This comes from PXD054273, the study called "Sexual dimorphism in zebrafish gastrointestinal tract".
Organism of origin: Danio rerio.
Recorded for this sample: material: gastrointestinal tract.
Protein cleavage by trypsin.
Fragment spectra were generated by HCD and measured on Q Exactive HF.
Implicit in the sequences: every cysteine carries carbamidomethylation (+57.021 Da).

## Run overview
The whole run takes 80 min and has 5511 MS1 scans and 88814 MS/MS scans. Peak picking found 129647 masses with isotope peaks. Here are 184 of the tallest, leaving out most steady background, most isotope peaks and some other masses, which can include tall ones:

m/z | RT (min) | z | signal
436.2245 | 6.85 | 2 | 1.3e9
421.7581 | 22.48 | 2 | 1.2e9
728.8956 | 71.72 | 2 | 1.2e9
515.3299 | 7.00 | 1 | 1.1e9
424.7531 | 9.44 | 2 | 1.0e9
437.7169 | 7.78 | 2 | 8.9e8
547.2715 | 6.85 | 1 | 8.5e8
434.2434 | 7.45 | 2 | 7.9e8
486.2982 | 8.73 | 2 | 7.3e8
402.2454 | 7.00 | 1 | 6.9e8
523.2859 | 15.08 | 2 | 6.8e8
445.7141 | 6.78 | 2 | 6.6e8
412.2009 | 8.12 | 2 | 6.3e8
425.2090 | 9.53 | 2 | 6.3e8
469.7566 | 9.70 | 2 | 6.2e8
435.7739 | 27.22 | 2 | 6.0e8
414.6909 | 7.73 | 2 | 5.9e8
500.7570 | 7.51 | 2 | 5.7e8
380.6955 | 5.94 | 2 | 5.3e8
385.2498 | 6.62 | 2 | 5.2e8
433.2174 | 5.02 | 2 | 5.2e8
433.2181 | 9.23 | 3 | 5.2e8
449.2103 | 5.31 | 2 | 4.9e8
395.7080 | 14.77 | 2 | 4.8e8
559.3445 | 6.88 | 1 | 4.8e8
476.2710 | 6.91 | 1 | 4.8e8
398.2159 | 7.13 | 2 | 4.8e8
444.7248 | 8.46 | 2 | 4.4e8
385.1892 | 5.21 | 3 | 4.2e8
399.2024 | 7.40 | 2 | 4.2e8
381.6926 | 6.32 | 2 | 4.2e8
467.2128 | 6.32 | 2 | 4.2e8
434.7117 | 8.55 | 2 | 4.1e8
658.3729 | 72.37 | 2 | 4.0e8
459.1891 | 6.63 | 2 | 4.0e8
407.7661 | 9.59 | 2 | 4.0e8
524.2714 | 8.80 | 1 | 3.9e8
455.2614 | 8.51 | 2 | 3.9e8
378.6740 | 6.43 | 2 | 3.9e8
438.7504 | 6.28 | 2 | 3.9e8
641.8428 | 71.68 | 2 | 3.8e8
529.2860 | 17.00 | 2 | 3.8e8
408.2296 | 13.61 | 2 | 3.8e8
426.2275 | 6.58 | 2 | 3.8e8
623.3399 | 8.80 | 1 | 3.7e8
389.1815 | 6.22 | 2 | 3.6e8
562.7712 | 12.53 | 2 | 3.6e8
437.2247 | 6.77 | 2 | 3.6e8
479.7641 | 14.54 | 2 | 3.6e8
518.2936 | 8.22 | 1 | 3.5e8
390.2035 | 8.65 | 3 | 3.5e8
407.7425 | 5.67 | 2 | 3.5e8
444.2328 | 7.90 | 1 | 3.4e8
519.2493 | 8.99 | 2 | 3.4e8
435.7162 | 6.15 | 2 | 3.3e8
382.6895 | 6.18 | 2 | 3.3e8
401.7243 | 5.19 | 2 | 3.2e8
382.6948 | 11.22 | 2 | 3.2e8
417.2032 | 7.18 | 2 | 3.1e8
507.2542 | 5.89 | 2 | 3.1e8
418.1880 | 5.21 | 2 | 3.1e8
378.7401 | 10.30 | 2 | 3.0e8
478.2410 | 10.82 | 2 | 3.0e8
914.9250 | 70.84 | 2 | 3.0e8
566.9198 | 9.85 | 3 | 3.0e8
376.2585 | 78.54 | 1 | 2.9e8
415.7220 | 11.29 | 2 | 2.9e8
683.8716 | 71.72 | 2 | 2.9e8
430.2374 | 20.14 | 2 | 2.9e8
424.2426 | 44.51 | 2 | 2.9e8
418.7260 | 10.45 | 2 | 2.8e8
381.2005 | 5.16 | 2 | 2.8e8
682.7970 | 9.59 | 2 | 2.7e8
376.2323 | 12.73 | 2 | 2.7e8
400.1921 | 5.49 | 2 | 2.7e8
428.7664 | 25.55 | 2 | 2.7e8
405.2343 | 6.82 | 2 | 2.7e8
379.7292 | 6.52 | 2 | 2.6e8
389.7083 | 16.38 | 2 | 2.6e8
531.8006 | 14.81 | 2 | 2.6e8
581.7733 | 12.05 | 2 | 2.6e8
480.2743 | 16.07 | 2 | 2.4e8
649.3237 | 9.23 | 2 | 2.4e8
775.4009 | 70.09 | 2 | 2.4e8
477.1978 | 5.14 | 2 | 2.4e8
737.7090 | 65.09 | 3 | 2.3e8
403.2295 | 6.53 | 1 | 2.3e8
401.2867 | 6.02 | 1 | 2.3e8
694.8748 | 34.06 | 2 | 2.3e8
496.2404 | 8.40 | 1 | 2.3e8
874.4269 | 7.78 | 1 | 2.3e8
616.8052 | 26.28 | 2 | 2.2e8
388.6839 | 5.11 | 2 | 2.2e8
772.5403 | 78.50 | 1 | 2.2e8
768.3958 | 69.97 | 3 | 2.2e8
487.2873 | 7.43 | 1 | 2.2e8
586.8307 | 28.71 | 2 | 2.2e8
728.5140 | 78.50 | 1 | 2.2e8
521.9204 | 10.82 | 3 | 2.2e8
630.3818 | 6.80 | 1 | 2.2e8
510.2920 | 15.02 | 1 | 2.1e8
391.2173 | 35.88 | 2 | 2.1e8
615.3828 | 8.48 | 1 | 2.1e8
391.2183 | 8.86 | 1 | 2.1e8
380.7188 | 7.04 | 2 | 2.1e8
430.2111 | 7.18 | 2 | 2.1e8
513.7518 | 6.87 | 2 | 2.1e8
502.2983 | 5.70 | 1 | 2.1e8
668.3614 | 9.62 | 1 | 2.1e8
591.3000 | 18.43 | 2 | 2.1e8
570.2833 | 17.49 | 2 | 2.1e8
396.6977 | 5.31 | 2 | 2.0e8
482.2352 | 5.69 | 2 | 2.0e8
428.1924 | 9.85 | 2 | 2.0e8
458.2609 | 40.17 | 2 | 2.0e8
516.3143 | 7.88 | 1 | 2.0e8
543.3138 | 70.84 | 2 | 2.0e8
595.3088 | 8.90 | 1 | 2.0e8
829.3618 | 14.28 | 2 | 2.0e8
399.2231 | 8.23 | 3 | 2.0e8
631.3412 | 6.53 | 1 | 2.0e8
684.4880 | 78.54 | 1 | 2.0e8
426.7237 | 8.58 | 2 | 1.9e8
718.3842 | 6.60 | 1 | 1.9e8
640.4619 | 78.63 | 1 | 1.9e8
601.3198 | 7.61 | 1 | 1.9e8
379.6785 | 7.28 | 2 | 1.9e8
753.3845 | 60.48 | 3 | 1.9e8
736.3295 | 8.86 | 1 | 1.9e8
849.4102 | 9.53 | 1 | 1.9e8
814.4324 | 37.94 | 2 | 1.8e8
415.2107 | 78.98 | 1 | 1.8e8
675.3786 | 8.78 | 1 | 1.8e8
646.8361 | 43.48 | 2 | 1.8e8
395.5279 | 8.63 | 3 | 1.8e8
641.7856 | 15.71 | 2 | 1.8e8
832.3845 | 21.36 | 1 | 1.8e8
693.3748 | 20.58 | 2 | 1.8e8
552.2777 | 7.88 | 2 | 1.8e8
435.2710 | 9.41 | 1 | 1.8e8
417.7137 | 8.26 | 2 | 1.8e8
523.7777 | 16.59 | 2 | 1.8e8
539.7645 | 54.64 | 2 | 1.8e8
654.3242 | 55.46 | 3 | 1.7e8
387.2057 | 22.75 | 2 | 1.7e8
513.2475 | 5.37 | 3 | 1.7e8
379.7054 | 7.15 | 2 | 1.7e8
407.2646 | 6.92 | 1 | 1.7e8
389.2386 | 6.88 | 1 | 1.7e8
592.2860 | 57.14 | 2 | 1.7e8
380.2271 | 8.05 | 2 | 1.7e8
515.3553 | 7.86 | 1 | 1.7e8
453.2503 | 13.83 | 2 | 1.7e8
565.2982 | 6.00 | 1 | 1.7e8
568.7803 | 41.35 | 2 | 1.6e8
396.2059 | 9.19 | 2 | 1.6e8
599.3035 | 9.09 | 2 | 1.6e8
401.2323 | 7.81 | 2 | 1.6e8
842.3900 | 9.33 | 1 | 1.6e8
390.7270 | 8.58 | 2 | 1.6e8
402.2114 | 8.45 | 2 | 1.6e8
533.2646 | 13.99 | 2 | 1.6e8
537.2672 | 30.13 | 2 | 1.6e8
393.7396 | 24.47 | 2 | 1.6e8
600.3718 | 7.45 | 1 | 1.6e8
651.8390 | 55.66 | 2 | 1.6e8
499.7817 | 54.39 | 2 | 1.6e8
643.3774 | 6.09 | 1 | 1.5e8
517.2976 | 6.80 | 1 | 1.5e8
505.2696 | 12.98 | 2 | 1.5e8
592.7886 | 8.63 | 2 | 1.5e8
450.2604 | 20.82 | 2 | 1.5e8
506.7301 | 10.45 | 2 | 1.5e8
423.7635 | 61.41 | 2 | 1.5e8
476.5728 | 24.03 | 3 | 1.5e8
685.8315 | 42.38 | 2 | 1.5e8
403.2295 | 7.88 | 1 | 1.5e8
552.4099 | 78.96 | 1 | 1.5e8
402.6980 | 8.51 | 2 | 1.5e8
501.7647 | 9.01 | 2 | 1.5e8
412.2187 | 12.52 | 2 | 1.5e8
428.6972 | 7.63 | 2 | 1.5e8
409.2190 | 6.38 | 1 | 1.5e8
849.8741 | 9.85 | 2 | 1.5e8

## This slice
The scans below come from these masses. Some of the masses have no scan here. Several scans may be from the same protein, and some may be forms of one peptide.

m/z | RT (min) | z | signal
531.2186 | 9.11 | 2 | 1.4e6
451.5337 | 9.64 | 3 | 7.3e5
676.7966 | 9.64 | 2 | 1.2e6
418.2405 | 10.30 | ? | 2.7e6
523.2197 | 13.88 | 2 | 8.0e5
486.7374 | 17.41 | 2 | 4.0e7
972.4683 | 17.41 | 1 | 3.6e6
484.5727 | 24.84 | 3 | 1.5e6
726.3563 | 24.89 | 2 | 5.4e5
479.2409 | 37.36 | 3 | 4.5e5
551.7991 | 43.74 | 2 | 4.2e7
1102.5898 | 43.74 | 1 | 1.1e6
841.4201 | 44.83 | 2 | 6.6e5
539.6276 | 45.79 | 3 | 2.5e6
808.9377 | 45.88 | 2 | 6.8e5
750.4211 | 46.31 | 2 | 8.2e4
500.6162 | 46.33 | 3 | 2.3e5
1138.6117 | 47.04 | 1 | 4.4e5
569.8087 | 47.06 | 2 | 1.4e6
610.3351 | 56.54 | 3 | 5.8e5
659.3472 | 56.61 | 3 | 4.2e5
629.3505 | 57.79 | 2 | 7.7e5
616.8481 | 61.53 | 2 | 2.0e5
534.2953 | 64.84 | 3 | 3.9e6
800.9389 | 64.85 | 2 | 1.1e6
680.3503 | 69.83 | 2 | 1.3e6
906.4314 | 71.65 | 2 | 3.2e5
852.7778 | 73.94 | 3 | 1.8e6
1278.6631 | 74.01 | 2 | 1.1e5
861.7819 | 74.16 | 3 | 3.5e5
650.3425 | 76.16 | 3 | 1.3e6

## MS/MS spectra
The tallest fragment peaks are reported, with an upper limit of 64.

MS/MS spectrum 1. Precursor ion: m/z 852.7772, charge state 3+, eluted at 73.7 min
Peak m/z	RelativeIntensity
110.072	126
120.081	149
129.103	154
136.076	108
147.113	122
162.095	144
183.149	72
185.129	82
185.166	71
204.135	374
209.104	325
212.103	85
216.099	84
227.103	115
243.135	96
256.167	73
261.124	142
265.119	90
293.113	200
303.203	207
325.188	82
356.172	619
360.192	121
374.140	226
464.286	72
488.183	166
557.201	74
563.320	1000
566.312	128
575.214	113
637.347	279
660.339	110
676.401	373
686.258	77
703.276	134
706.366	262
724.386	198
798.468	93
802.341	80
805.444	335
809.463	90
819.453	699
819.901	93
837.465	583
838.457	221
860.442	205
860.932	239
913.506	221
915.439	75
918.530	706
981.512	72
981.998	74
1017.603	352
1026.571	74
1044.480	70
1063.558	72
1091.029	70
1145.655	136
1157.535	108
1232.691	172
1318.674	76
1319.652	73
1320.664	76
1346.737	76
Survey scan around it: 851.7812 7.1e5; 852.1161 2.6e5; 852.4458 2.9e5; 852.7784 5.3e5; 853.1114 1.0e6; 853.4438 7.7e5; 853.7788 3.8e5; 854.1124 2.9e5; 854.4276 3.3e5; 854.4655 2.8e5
Fragment ions: y1 +K at 147.113; y2 +G at 204.135; y3 +V at 303.203; y5 +PY at 563.320; y6 +L at 676.401; y7 +E at 805.444; y8 +L at 918.530; y9 +V at 1017.603; y10 +Q at 1145.655; y11 +S at 1232.691; y12 +N at 1346.737; y15(2+) +PEM[+15.9949] at 860.442; b2 +AH at 209.104; b3 +F at 356.172; b5 +PL at 566.312; b6 +A at 637.347; b7 +S at 724.386; b8 +I at 837.465; b10 +PE at 1063.558; b15(2+) at 819.901; y1-H2O at 129.103; b7-H2O at 706.366; b8-H2O at 819.453; a8 at 809.463; int. LA at 185.129; int. SQ at 216.099; int. PE at 227.103; int. LE at 243.135; int. PY at 261.124; int. PYV at 360.192; int. PEM[+15.9949] at 374.140; int. PEM[+15.9949]N at 488.183; int. PEM[+15.9949]NS at 575.214; int. PEM[+15.9949]NSQ at 703.276; H immonium at 110.072; F immonium at 120.081; Y immonium at 136.076
First choice: AHFPLASIPEM[+15.9949]NSQVLELPYVGK
Confidence: secure, 99%
Not ruled out: none found

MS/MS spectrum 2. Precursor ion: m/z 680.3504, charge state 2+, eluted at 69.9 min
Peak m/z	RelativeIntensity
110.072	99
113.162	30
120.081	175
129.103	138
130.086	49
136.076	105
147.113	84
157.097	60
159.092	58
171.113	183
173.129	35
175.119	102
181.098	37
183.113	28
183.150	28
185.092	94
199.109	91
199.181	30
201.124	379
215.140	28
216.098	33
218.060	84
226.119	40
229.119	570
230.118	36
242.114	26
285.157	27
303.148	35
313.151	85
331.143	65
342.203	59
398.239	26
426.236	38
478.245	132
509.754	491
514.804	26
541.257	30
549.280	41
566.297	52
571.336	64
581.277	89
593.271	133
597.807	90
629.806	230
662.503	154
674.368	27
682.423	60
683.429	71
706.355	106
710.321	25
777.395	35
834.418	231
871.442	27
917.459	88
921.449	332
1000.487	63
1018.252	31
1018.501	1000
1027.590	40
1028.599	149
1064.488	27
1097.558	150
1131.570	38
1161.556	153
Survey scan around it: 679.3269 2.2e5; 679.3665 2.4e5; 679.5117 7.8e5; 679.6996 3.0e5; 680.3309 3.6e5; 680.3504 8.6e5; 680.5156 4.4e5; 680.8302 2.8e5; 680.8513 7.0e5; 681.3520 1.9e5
Fragment ions: y1 +R at 175.119; y4 +AMT at 478.245; y5 +D at 593.271; y6 +I at 706.355; y7 +A at 777.395; y8 +G at 834.418; y9 +S at 921.449; y10 +P at 1018.501; y10(2+) at 509.754; y11(2+) +L at 566.297; b2 +DL at 229.119; b3 +L at 342.203; y10-H2O at 1000.487; a2 at 201.124; int. PS-CO at 157.097; int. PS at 185.092; int. SGA at 216.098; int. PSG at 242.114; int. PSGA at 313.151; int. PSGAI at 426.236
First choice: DLLPSGAIDAMTR
Confidence: secure, 99%
Not ruled out: none found

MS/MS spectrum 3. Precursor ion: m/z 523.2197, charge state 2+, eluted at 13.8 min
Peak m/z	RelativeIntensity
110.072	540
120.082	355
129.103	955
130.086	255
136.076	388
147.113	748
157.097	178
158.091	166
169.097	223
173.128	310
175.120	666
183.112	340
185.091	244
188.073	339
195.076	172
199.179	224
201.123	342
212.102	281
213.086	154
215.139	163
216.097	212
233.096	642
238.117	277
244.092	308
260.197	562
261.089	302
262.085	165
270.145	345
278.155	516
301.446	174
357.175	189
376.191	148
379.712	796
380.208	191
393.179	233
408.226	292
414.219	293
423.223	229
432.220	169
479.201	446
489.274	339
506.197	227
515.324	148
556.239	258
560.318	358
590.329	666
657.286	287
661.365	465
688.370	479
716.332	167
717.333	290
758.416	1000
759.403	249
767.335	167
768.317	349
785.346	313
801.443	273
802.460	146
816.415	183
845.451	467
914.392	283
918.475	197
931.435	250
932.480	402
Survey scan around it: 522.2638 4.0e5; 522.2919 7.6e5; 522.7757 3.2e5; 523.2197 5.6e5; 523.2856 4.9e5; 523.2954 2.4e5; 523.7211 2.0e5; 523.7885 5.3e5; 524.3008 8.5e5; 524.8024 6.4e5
Fragment ions: y1 +K at 147.113; y2 +M at 278.155; y3 +D at 393.179; y4 +Y at 556.239; y5 +T at 657.286; y6 +Q at 785.346; y7 +E at 914.392; b2 +ME at 261.089; y1-H2O at 129.103; y1-NH3 at 130.086; y6-H2O at 767.335; y6-NH3 at 768.317; a2 at 233.096; Y immonium at 136.076
First choice: MEQTYDMK
Confidence: secure, 99%
Not ruled out: none found

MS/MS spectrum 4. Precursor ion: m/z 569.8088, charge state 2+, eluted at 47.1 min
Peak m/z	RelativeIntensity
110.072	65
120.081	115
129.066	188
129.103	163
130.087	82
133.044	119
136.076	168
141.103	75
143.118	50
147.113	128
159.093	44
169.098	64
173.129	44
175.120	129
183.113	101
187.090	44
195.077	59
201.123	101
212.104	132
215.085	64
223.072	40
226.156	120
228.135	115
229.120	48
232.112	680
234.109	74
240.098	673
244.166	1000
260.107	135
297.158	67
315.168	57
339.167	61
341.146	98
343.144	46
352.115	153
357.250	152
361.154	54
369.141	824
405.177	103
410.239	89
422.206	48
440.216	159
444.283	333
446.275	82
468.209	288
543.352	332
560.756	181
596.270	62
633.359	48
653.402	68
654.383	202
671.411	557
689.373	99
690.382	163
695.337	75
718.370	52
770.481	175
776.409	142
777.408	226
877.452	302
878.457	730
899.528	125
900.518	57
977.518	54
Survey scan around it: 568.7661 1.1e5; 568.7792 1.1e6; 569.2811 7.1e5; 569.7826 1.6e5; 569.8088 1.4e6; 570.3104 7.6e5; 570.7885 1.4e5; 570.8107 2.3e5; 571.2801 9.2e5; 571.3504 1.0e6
Fragment ions: y1 +K at 147.113; y2 +P at 244.166; y3 +L at 357.250; y4 +S at 444.283; y5 +V at 543.352; y6 +Q at 671.411; y7 +V at 770.481; y8 +E at 899.528; b2 +[-17.0265]-QQ at 240.098; b3 +E at 369.141; b4 +V at 468.209; b5 +Q at 596.270; b6 +V at 695.337; y1-H2O at 129.103; y1-NH3 at 130.087; y2-H2O at 226.156; y6-H2O at 653.402; y6-NH3 at 654.383; b2-NH3 at 223.072; b3-NH3 at 352.115; a2 at 212.104; a3 at 341.146; a4 at 440.216; int. SL-CO at 173.129; int. SL-H2O at 183.113; int. SL at 201.123; int. VQ at 228.135; int. EV at 229.120; int. QVS-H2O at 297.158; int. QVS at 315.168
First choice: [-17.0265]-QQEVQVSLPK
Confidence: secure, 99%
Not ruled out: none found
Looks chimeric with: CVTSGWGLTR (2+, m/z 568.78): y1 at 175.120; b2 at 260.107; b3 at 361.154; y4 at 446.275; y6 at 689.373; y7 at 776.409; y8 at 877.452

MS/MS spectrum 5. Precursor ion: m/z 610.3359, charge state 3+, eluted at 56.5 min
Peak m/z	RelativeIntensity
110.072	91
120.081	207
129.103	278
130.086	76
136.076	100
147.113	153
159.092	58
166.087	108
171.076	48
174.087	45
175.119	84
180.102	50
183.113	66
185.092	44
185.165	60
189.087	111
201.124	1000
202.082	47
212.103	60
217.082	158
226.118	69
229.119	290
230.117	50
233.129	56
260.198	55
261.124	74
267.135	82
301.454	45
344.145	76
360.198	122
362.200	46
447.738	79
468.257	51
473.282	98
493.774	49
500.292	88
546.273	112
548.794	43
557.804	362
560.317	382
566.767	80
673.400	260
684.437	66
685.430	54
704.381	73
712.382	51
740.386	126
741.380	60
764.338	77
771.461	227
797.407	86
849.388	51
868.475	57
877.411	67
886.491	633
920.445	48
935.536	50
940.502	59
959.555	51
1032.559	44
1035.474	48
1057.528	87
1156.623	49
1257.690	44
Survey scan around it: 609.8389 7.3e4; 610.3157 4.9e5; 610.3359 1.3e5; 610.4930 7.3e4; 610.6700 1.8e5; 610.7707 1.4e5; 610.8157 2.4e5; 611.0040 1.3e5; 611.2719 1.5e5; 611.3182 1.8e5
Fragment ions: y1 +R at 175.119; y3 +AN at 360.198; y4 +L at 473.282; y5 +S at 560.317; y6 +L at 673.400; y8 +YV at 935.536; y12 at 1257.690; b2 +SE at 217.082; b8 at 797.407; b9(2+) +P at 447.738; b10 +Y at 1057.528; a2 at 189.087; int. PGA at 226.118; Y immonium at 136.076
First choice: SELNKPGAPYVLSLANR
Confidence: secure, 99%
Not ruled out: none found

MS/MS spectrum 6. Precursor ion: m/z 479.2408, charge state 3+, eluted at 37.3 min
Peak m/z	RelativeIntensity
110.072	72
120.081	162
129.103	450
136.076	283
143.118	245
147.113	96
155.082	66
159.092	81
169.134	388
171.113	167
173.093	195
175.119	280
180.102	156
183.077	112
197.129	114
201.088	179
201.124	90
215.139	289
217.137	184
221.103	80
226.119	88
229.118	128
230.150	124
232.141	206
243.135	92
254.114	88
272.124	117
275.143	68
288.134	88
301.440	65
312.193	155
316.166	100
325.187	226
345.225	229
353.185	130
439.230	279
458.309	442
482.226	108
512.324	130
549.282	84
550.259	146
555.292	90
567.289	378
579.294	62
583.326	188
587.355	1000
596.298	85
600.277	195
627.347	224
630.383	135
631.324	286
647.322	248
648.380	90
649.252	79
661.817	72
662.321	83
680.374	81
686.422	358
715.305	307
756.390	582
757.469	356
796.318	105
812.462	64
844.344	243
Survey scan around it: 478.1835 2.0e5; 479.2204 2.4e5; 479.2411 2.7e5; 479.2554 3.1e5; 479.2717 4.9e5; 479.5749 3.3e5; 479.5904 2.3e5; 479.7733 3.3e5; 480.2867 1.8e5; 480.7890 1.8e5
Fragment ions: y1 +R at 175.119; y4 +EVM[+15.9949] at 550.259; y5 +P at 647.322; y9(2+) at 596.298; y10(2+) +M at 661.817; y5-CH4SO at 583.326; y7-CH4SO at 812.462; a2 at 217.137; W immonium at 159.092; y10(2+) isotope at 662.321
First choice: LMEWTKPEVM[+15.9949]R
Confidence: probable, 85%
Not ruled out: none found
Looks chimeric with: EAAVELLGR (2+, m/z 479.27): b2 at 201.088; y2 at 232.141; b3 at 272.124; y3 at 345.225; y4 at 458.309; y5 at 587.355; y6 at 686.422

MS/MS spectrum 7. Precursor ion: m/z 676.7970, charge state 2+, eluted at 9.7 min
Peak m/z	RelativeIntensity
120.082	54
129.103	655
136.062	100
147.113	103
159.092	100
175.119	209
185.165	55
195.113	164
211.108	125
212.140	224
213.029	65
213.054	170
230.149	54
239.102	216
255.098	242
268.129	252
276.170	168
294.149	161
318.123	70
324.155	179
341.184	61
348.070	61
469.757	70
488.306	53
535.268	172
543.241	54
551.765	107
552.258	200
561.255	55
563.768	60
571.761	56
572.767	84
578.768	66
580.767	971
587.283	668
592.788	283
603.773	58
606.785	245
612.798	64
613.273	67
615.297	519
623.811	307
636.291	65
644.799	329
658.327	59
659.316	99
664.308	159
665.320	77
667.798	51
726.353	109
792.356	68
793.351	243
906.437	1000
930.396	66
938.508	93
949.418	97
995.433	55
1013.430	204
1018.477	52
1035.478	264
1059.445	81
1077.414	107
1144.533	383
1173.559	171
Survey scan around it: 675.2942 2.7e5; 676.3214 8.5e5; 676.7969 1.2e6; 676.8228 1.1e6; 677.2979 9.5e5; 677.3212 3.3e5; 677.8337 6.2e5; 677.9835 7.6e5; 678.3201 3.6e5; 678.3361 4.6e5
Fragment ions: y1 +K at 147.113; y2 +M[+15.9949] at 294.149; y7 at 930.396; y8 +M[+15.9949] at 1077.414; b2 +FK at 276.170; b4 +M[+15.9949]E at 552.258; b8 at 1059.445; y1-H2O at 129.103; y2-CH4SO at 230.149; y8-CH4SO at 1013.430; prec-CH4SO(2+) at 644.799; prec-H2O(2+) at 667.798; F immonium at 120.082
First choice: FKM[+15.9949]EQTYDM[+15.9949]K
Confidence: probable, 90%
Not ruled out: none found

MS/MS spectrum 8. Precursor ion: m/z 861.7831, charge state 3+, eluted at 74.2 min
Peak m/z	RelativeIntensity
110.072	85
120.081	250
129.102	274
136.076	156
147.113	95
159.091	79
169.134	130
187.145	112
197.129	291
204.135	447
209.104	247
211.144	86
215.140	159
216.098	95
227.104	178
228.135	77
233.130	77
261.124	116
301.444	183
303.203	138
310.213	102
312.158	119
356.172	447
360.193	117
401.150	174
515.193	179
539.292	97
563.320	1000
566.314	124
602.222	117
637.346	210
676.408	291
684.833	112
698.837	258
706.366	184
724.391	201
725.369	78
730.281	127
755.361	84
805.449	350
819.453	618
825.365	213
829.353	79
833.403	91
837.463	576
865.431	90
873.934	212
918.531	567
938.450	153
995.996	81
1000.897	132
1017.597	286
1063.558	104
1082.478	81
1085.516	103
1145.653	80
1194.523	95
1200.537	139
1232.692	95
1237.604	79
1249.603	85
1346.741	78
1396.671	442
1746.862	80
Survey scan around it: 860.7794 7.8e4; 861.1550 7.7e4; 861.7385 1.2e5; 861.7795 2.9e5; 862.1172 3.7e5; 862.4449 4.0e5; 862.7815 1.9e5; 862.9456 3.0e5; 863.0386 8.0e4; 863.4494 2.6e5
Fragment ions: no ion series assigned
First choice: unidentified

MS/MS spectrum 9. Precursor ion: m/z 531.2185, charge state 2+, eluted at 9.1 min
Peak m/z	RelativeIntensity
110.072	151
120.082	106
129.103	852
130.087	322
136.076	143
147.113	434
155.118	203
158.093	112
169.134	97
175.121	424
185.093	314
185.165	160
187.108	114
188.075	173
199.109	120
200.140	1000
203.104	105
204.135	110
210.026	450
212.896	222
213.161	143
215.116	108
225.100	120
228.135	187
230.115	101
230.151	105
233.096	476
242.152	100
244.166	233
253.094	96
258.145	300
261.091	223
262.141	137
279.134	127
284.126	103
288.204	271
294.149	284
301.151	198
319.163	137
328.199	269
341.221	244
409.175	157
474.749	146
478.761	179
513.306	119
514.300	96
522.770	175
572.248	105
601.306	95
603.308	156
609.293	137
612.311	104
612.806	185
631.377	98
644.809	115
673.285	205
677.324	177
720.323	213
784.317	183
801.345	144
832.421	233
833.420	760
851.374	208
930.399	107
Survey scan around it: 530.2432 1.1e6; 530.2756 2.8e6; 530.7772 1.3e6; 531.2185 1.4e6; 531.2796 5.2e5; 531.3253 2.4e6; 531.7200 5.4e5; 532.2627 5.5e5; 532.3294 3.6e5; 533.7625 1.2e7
Against scan 3, this peptide measures about 16.00 Da heavier. Recurring here: scan 3's b2 and y1. Moved by the same mass: scan 3's y2 to 294.149, y3 to 409.175, y5 to 673.285, y6 to 801.345, y7 to 930.399.
Fragment ions: y1 +K at 147.113; y2 +M[+15.9949] at 294.149; y3 +D at 409.175; y5 +TY at 673.285; y6 +Q at 801.345; y7 +E at 930.399; b2 +ME at 261.091; y1-H2O at 129.103; y1-NH3 at 130.087; y2-CH4SO at 230.151; y5-CH4SO at 609.293; y6-NH3 at 784.317; a2 at 233.096; Y immonium at 136.076
First choice: MEQTYDM[+15.9949]K
Confidence: secure, 99%
Not ruled out: none found

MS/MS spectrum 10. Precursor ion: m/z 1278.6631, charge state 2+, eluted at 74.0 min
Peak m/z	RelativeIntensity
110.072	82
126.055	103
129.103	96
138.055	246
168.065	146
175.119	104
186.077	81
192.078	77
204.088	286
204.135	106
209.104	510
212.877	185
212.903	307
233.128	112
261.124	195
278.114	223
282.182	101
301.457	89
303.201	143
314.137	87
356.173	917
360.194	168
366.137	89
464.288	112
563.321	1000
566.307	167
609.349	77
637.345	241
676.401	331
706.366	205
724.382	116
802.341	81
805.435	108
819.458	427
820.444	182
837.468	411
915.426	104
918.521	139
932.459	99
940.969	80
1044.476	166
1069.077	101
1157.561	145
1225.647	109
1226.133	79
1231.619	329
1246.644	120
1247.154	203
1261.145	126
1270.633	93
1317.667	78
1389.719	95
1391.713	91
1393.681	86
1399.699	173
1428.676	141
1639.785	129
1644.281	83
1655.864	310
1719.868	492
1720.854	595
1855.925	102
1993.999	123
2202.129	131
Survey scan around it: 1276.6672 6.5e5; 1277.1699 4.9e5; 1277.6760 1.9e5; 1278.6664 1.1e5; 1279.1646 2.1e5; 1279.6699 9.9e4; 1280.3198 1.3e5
The same neutral mass as scan 1, at another charge and at about the same time. Recurring here: that scan's b7, b8, y2, y3, y5, y6, y7 and y8.
Fragment ions: y2 +GK at 204.135; y3 +V at 303.201; y5 +PY at 563.321; y6 +L at 676.401; y7 +E at 805.435; y8 +L at 918.521; y15 at 1719.868; b2 +AH at 209.104; b3 +F at 356.173; b5 +PL at 566.307; b6 +A at 637.345; b7 +S at 724.382; b8 +I at 837.468; b17(2+) at 940.969; b18 +L at 1993.999; y1-H2O at 129.103; y15-CH4SO at 1655.864; b7-H2O at 706.366; b8-H2O at 819.458; b13-H2O at 1393.681; b17-NH3(2+) at 932.459; a6 at 609.349; int. PY-CO at 233.128; int. PY at 261.124; int. PLA at 282.182; int. PYV at 360.194; H immonium at 110.072
First choice: AHFPLASIPEM[+15.9949]NSQVLELPYVGK
Confidence: secure, 99%
Not ruled out: none found

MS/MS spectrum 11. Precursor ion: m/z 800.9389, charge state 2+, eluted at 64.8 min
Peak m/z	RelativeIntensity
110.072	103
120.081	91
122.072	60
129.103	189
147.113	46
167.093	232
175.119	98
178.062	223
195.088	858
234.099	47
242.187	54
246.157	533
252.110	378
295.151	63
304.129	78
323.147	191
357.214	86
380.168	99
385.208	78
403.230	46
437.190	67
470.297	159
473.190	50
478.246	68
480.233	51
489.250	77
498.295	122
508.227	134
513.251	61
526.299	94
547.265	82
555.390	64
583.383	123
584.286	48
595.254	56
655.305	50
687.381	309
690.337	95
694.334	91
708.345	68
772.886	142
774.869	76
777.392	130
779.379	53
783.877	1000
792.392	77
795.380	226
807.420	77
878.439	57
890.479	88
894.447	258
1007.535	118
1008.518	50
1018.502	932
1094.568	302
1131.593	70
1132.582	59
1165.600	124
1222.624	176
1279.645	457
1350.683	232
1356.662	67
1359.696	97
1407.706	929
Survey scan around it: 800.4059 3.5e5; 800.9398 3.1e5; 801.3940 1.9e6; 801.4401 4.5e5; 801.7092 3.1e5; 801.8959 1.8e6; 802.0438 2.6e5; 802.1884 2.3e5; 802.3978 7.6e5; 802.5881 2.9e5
Against scan 2, the neutral mass is about 241.18 Da heavier. Shared peaks include scan 2's y1, y4, y7 and y10. Moved by the same mass: that scan's b2 to 470.297 (b4 here), b3 to 583.383 (b5 here).
Fragment ions: y1 +R at 175.119; y4 +AMT at 478.246; y7 +AID at 777.392; y10 +PSG at 1018.502; y11 +L at 1131.593; y13 +DL at 1359.696; b2 +IK at 242.187; b3 +D at 357.214; b4 +L at 470.297; b5 +L at 583.383; a5 at 555.390
First choice: IKDLLPSGAIDAMTR
Confidence: secure, 99%
Not ruled out: none found
Looks chimeric with: GHGAGGASIVTFWDAR (2+, m/z 801.39): b2 at 195.088; y2 at 246.157; b3 at 252.110; b4 at 323.147; b5 at 380.168; b6 at 437.190; b7 at 508.227; y4 at 547.265; y5 at 694.334; b9 at 708.345; y6 at 795.380; y7 at 894.447; y8 at 1007.535; y9 at 1094.568; y10 at 1165.600; y11 at 1222.624; y12 at 1279.645; y13 at 1350.683; y14 at 1407.706

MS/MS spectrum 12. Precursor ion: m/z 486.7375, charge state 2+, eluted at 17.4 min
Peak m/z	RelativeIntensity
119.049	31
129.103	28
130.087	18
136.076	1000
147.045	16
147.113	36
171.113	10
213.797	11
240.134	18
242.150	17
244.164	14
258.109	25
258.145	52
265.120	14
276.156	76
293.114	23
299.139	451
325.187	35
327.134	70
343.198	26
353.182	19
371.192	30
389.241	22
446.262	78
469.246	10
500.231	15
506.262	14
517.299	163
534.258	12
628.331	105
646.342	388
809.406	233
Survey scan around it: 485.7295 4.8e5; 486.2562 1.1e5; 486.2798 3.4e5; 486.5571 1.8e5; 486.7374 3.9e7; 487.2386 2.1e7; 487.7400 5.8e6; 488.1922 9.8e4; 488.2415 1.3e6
Fragment ions: y1 +K at 147.113; y2 +E at 276.156; y3 +L at 389.241; y4 +G at 446.262; y5 +A at 517.299; y6 +E at 646.342; y7 +Y at 809.406; b2 +YY at 327.134; y1-H2O at 129.103; y1-NH3 at 130.087; y2-H2O at 258.145; y6-H2O at 628.331; a2 at 299.139; int. GL at 171.113; int. AGL at 242.150; int. EAG at 258.109; int. YE-CO at 265.120; int. YE at 293.114; int. EAGL at 371.192; Y immonium at 136.076
First choice: YYEAGLEK
Confidence: secure, 99%
Not ruled out: none found

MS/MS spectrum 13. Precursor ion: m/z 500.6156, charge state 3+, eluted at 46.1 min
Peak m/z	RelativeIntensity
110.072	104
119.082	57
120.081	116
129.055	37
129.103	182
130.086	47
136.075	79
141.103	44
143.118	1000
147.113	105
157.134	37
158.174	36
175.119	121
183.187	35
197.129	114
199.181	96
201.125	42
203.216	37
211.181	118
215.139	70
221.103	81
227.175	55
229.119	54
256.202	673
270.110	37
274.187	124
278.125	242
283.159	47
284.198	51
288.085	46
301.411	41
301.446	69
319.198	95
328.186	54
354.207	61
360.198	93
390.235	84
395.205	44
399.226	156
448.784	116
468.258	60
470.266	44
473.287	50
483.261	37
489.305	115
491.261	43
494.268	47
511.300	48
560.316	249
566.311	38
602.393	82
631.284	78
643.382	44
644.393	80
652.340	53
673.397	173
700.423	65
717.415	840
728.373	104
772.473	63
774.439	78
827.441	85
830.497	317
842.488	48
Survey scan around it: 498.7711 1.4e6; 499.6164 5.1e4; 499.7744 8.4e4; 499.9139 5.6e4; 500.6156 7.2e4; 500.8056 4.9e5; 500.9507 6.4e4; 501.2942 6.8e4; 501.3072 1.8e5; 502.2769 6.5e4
Against scan 5, the neutral mass is about 329.16 Da lighter. The peaks in common include that scan's y1, y3, y4, y5 and y6. Shifted by that mass, divided by the ion's charge: scan 5's b8 to 468.258 (b5 here), b9(2+) to 283.159 (b6(2+) here), b10 to 728.373 (b7 here).
Fragment ions: y1 +R at 175.119; y3 +AN at 360.198; y4 +L at 473.287; y5 +S at 560.316; y6 +L at 673.397; y7 +V at 772.473; b5 at 468.258; b6(2+) +P at 283.159; b7 +Y at 728.373; b8 +V at 827.441; Y immonium at 136.075
First choice: NKPGAPYVLSLANR
Confidence: probable, 90%
Not ruled out: none found

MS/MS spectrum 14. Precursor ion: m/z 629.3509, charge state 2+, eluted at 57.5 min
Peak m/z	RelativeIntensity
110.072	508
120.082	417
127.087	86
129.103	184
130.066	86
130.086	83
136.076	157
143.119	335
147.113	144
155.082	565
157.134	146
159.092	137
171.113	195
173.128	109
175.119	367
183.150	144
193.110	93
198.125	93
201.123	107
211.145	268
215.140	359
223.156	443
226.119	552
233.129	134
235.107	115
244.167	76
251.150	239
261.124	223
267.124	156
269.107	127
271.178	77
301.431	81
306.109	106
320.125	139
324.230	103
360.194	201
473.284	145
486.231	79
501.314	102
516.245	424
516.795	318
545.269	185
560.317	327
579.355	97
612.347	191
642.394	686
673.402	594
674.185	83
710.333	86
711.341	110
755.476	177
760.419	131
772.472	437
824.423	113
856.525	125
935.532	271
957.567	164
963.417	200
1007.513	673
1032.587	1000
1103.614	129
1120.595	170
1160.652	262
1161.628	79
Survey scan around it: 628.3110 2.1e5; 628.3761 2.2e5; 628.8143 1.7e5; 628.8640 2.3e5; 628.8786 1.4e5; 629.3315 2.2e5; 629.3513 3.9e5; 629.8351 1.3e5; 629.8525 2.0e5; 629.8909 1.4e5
Against scan 13, this peptide measures about 242.14 Da lighter. Recurring here: that scan's y1, y3, y4, y5, y6 and y7. Shifted by that mass: that scan's b5 to 226.119 (b3 here), b7 to 486.231 (b5 here).
Fragment ions: y1 +R at 175.119; y3 +AN at 360.194; y4 +L at 473.284; y5 +S at 560.317; y6 +L at 673.402; y7 +V at 772.472; y8 +Y at 935.532; y9 +P at 1032.587; y9(2+) at 516.795; y10 +A at 1103.614; y11 +G at 1160.652; b2 +PG at 155.082; b3 +A at 226.119; b5 +PY at 486.231; a2 at 127.087; a3 at 198.125; Y immonium at 136.076
First choice: PGAPYVLSLANR
Confidence: secure, 99%
Not ruled out: none found

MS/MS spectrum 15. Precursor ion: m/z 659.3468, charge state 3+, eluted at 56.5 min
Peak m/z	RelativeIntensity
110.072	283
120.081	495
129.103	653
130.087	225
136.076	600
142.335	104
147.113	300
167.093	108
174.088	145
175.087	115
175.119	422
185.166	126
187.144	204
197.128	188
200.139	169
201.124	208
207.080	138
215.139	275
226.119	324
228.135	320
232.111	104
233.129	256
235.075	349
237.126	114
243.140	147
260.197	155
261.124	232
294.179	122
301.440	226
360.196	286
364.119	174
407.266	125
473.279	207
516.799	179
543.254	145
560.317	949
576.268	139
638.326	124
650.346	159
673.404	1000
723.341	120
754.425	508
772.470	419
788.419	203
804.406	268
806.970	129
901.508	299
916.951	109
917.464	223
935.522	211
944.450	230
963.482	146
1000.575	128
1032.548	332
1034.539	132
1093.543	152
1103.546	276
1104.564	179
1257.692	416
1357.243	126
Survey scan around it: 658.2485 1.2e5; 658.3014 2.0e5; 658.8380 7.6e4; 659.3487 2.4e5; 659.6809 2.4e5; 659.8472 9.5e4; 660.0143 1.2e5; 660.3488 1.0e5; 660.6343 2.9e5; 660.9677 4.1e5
Against scan 5, this peptide measures about 147.03 Da heavier. Recurring here: that scan's y1, y3, y4, y5, y6, y8 and y12. Moved by the same mass: that scan's b2 to 364.119 (b3 here), b8 to 944.450 (b9 here).
Fragment ions: y1 +R at 175.119; y3 +AN at 360.196; y4 +L at 473.279; y5 +S at 560.317; y6 +L at 673.404; y7 +V at 772.470; y8 +Y at 935.522; y9(2+) +P at 516.799; y12 +PGA at 1257.692; y15(2+) +LNK at 806.970; b2 +M[+15.9949]S at 235.075; b3 +E at 364.119; b9 at 944.450; a2 at 207.080; int. PGA at 226.119; Y immonium at 136.076
First choice: M[+15.9949]SELNKPGAPYVLSLANR
Confidence: secure, 99%
Not ruled out: none found

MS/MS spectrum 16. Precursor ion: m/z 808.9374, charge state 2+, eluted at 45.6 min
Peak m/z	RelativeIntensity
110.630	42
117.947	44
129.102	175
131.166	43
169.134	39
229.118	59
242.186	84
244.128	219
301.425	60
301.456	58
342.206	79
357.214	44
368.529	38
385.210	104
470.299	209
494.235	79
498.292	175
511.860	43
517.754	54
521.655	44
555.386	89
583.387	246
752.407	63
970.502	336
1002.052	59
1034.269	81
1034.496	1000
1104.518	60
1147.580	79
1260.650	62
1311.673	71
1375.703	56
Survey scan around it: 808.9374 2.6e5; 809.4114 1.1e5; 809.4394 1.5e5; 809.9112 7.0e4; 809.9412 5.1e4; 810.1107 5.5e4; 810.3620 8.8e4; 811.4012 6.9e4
Against scan 11, the neutral mass is about 16.00 Da heavier. The peaks in common include that scan's b2, b3, b4 and b5. Shifted by that mass: that scan's y4 to 494.235, y10 to 1034.496, y11 to 1147.580, y13 to 1375.703.
Fragment ions: y4 at 494.235; y10 at 1034.496; y10(2+) at 517.754; y11 +L at 1147.580; y12 +L at 1260.650; y13 +D at 1375.703; y14(2+) +K at 752.407; b2 +IK at 242.186; b3 +D at 357.214; b4 +L at 470.299; b5 +L at 583.387; y10-CH4SO at 970.502; a5 at 555.386; int. DL at 229.118; int. KD at 244.128; int. DLL at 342.206
First choice: IKDLLPSGAIDAM[+15.9949]TR
Confidence: probable, 90%
Not ruled out: none found

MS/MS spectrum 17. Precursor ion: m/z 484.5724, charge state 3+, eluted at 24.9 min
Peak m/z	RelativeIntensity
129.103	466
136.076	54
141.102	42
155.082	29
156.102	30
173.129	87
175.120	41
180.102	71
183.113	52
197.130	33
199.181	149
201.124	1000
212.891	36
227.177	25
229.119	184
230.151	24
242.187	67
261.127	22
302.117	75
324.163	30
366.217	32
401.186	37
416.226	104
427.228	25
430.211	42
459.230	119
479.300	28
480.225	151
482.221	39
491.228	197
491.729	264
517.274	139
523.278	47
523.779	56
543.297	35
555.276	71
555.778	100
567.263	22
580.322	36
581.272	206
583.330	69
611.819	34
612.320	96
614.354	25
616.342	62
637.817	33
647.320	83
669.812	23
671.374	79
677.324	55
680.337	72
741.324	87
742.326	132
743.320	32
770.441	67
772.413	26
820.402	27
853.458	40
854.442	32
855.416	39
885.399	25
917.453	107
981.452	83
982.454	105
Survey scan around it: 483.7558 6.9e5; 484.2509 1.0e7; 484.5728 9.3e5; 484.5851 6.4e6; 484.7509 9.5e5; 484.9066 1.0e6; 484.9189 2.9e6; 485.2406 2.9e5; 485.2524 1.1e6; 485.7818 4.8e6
Compared with scan 6, this peptide measures about 15.99 Da heavier. Recurring here: scan 6's y1 and y5. Moved by the same mass, divided by the ion's charge: that scan's y10(2+) to 669.812.
Fragment ions: y1 +R at 175.120; y5 at 647.320; y5(2+) at 324.163; y10(2+) at 669.812; b2 +LM[+15.9949] at 261.127; y10-CH4SO(2+) at 637.817; b2-CH4SO at 197.130
First choice: LM[+15.9949]EWTKPEVM[+15.9949]R
Confidence: probable, 90%
Not ruled out: none found
Looks chimeric with: DLLKPGM[+15.9949]VTGM[+15.9949]TR (3+, m/z 484.25): b2 at 229.119; y4 at 480.225; y5 at 581.272; y6 at 680.337; y9 at 981.452

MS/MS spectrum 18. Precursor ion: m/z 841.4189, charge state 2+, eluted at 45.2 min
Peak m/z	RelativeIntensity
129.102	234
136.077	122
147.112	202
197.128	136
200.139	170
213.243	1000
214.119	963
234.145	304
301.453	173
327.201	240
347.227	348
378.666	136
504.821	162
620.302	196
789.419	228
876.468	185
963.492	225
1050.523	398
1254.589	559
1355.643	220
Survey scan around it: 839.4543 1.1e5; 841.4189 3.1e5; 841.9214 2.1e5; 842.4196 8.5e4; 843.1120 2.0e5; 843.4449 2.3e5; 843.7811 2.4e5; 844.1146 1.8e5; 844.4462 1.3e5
Fragment ions: y1 +K at 147.112; y2 +S at 234.145; y3 +L at 347.227; y8 at 876.468; y9 +S at 963.492; y10 +S at 1050.523; y12 +GM[+15.9949] at 1254.589; y13 +T at 1355.643; b2 +VN at 214.119; b3 +L at 327.201; y1-H2O at 129.102
First choice: VNLTGM[+15.9949]SSSN[+0.9840]DLVLSK
Confidence: probable, 90%
Not ruled out: none found

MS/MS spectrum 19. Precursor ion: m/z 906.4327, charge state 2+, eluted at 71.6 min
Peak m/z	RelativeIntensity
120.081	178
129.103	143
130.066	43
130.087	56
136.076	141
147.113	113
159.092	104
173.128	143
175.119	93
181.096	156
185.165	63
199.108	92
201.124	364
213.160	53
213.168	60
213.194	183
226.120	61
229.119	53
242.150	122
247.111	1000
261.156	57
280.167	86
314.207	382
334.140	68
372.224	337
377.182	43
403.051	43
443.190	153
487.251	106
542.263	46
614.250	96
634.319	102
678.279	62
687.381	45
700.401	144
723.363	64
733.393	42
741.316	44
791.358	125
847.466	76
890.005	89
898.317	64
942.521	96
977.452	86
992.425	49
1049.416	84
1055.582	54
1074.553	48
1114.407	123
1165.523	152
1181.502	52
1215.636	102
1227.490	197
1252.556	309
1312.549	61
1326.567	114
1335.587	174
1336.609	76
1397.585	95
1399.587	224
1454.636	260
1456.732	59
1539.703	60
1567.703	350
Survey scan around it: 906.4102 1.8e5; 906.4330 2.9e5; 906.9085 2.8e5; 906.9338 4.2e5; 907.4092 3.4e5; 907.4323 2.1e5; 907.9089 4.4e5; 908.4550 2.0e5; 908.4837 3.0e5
Fragment ions: y1 +K at 147.113; y3 +PQ at 372.224; y4 +D at 487.251; y5 +F at 634.319; y6 +V at 733.393; y8 +ED at 977.452; y10 +GM at 1165.523; y11 +M[+15.9949] at 1312.549; y12 +S at 1399.587; b2 +SL at 201.124; b3 +L at 314.207; y1-H2O at 129.103; y1-NH3 at 130.087; y12-CH4SO at 1335.587; y13-NH3(2+) at 741.316; a2 at 173.128; int. VSM[+15.9949] at 334.140; F immonium at 120.081
First choice: SLLVSM[+15.9949]GMEDVFDPQK
Confidence: probable, 90%
Not ruled out: SLLVSMGM[+15.9949]EDVFDPQK [outside chance, 10%]
The site of the modification is ambiguous.

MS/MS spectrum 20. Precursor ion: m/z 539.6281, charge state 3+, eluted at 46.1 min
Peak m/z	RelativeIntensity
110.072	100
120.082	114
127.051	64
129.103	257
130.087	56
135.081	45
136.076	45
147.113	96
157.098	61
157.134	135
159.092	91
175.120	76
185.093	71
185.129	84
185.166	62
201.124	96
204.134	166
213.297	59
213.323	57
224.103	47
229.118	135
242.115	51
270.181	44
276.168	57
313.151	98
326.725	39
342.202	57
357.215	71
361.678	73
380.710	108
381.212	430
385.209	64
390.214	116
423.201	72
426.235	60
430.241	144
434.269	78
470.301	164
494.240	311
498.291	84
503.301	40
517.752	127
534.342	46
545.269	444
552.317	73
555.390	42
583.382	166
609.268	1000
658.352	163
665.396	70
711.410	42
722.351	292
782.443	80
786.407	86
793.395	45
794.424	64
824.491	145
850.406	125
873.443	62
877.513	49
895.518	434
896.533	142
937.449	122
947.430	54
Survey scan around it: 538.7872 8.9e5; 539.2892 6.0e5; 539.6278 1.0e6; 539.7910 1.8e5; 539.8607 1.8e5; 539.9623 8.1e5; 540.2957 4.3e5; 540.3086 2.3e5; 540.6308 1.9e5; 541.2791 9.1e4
Same neutral mass as scan 16, in a different charge state. Shared peaks include scan 16's b3, b4, b5, y4 and y10(2+).
Fragment ions: y1 +R at 175.120; y2 +T at 276.168; y3 +M[+15.9949] at 423.201; y4 +A at 494.240; y5 +D at 609.268; y6 +I at 722.351; y6(2+) at 361.678; y7 +A at 793.395; y8 +G at 850.406; y9 +S at 937.449; y10(2+) +P at 517.752; b3 +IKD at 357.215; b4 +L at 470.301; b5 +L at 583.382; b8 +PSG at 824.491; b9 +A at 895.518; y4-CH4SO at 430.241; y5-CH4SO at 545.269; y6-CH4SO at 658.352; y9-CH4SO at 873.443; b9-H2O at 877.513; a5 at 555.390; int. PS-CO at 157.098; int. AI-CO at 157.134; int. PS at 185.093; int. AI at 185.129; int. DL-CO at 201.124; int. PSG-H2O at 224.103; int. DL at 229.118; int. PSG at 242.115; int. PSGA at 313.151; int. DLL at 342.202; int. PSGAI at 426.235
First choice: IKDLLPSGAIDAM[+15.9949]TR
Confidence: secure, 99%
Not ruled out: none found

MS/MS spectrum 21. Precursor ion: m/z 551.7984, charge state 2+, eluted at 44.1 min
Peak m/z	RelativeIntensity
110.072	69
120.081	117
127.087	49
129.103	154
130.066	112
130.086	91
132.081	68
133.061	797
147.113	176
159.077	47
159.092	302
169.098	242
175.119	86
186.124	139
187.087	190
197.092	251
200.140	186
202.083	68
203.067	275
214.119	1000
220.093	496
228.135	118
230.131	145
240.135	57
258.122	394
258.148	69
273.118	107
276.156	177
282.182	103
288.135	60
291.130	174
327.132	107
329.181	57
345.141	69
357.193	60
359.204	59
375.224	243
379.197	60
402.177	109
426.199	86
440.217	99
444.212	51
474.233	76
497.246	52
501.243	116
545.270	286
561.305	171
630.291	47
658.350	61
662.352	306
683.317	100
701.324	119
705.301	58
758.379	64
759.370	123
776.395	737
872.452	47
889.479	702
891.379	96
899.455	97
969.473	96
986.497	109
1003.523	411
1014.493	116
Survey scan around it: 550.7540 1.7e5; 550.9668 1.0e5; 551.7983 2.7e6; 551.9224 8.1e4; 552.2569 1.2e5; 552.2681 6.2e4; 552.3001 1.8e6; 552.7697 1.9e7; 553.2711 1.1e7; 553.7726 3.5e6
Fragment ions: y1 +K at 147.113; y2 +E at 276.156; y3 +V at 375.224; y4 +W at 561.305; y5 +T at 662.352; y6 +N at 776.395; y7 +I at 889.479; y8 +N at 1003.523; b2 +VN at 214.119; y1-H2O at 129.103; y1-NH3 at 130.086; y2-H2O at 258.148; y6-H2O at 758.379; y6-NH3 at 759.370; y7-NH3 at 872.452; y8-NH3 at 986.497; b2-NH3 at 197.092; a2 at 186.124; int. NI-CO at 200.140; int. NI at 228.135; int. TW at 288.135; int. INT at 329.181; int. NTW at 402.177; W immonium at 159.092
First choice: VNINTWVEK
Confidence: secure, 99%
Not ruled out: none found

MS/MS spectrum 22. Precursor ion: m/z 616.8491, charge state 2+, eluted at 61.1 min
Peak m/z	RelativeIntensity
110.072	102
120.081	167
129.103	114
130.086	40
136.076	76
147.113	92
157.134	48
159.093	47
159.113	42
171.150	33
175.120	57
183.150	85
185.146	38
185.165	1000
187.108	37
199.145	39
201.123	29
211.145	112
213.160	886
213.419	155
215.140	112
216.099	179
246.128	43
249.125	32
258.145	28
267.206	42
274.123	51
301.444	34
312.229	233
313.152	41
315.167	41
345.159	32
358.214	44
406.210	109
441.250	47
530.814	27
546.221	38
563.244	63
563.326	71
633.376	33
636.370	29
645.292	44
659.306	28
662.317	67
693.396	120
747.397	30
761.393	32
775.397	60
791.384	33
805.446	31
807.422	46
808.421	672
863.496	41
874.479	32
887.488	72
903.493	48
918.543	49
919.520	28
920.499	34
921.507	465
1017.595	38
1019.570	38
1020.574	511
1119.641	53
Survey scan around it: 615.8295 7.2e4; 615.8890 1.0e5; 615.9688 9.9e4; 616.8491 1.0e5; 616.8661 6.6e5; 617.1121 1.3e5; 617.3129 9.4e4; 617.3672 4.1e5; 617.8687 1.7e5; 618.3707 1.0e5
Fragment ions: y1 +K at 147.113; y5 at 563.326; y7 +EL at 805.446; y8 +L at 918.543; y9 +V at 1017.595; b2 +SQ at 216.099; b3 +V at 315.167; y1-H2O at 129.103; y1-NH3 at 130.086; y2-NH3 at 187.108; Y immonium at 136.076
First choice: SQVLELPYVGK
Confidence: uncertain, 40%
Not ruled out: none found

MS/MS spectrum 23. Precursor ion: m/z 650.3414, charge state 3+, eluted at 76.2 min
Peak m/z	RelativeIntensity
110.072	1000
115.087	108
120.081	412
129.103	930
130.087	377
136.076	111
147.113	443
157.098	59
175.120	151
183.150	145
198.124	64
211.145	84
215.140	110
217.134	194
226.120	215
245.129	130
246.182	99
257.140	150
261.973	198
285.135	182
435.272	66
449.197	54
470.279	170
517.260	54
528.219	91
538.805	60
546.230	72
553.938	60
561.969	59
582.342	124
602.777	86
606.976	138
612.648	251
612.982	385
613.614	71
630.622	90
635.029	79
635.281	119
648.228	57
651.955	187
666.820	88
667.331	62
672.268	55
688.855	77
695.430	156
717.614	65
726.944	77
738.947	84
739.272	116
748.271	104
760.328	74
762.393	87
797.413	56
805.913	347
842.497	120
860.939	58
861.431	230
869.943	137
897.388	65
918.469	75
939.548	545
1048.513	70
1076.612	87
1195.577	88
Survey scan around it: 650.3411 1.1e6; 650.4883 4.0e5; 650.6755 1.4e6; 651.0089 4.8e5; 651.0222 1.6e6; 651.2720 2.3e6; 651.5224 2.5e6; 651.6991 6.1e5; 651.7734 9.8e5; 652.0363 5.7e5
Fragment ions: y1 +R at 175.120; y3 +FI at 435.272; y4 +F at 582.342; y5 +L at 695.430; y6 +F at 842.497; y7 +P at 939.548; y7(2+) at 470.279; y8 +H at 1076.612; y8(2+) at 538.805; y11(2+) +NAD at 688.855; y12(2+) +F at 762.393; y13(2+) +S at 805.913; y14(2+) +Q at 869.943; y15(2+) +P at 918.469; y15(3+) at 612.648; b2 +LP at 211.145; y14-H2O(2+) at 860.939; y14-NH3(2+) at 861.431; a2 at 183.150; H immonium at 110.072; F immonium at 120.081; y15(3+) isotope at 612.982
First choice: LPQSFNADHPFLFFIR
Confidence: secure, 99%
Not ruled out: none found

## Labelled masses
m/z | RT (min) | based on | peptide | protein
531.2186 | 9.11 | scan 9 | MEQTYDM[+15.9949]K | serpinb14
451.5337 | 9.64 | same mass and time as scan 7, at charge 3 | FKM[+15.9949]EQTYDM[+15.9949]K | serpinb14
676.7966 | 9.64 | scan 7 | FKM[+15.9949]EQTYDM[+15.9949]K | serpinb14
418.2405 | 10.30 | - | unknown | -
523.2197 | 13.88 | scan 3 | MEQTYDMK | serpinb14
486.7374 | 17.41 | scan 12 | YYEAGLEK | serpinb14
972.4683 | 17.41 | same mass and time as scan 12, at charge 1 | YYEAGLEK | serpinb14
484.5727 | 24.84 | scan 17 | LM[+15.9949]EWTKPEVM[+15.9949]R | serpinb14
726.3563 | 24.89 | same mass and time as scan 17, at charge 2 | LM[+15.9949]EWTKPEVM[+15.9949]R | serpinb14
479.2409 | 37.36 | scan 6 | LMEWTKPEVM[+15.9949]R | serpinb14
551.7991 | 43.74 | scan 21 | VNINTWVEK | serpinb14
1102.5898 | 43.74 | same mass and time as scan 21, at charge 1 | VNINTWVEK | serpinb14
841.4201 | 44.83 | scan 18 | VNLTGM[+15.9949]SSSN[+0.9840]DLVLSK | serpinb14
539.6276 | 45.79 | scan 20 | IKDLLPSGAIDAM[+15.9949]TR | serpinb14
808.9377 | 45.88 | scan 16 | IKDLLPSGAIDAM[+15.9949]TR | serpinb14
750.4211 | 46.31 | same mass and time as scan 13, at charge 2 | NKPGAPYVLSLANR | serpinb14
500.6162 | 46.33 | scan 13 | NKPGAPYVLSLANR | serpinb14
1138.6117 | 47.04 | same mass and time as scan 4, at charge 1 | [-17.0265]-QQEVQVSLPK | serpinb14
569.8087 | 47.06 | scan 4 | [-17.0265]-QQEVQVSLPK | serpinb14
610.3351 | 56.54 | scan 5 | SELNKPGAPYVLSLANR | serpinb14
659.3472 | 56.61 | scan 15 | M[+15.9949]SELNKPGAPYVLSLANR | serpinb14
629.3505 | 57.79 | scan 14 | PGAPYVLSLANR | serpinb14
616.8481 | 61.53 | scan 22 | SQVLELPYVGK (only a guess) | serpinb14, if the peptide is right
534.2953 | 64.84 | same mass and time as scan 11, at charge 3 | IKDLLPSGAIDAMTR | serpinb14
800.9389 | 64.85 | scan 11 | IKDLLPSGAIDAMTR | serpinb14
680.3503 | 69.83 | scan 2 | DLLPSGAIDAMTR | serpinb14
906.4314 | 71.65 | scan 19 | SLLVSM[+15.9949]GMEDVFDPQK (site uncertain) | serpinb14
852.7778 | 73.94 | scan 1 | AHFPLASIPEM[+15.9949]NSQVLELPYVGK | serpinb14
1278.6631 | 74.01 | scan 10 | AHFPLASIPEM[+15.9949]NSQVLELPYVGK | serpinb14
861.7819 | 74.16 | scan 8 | unknown | -
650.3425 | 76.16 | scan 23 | LPQSFNADHPFLFFIR | serpinb14

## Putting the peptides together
- Scans 1, 2, 3, 4, 5, 6, 7, 9, 10, 11, 12, 13, 14, 15, 16, 17, 18, 19, 20, 21 and 23: 16 peptides of Serpin B6 (serpinb14, E7EXC4). These scans cover residues 132-149, 169-176, 188-196, 202-216, 260-282, 313-375 and 406-421 of its 437 residues. Scan 22 may belong here too.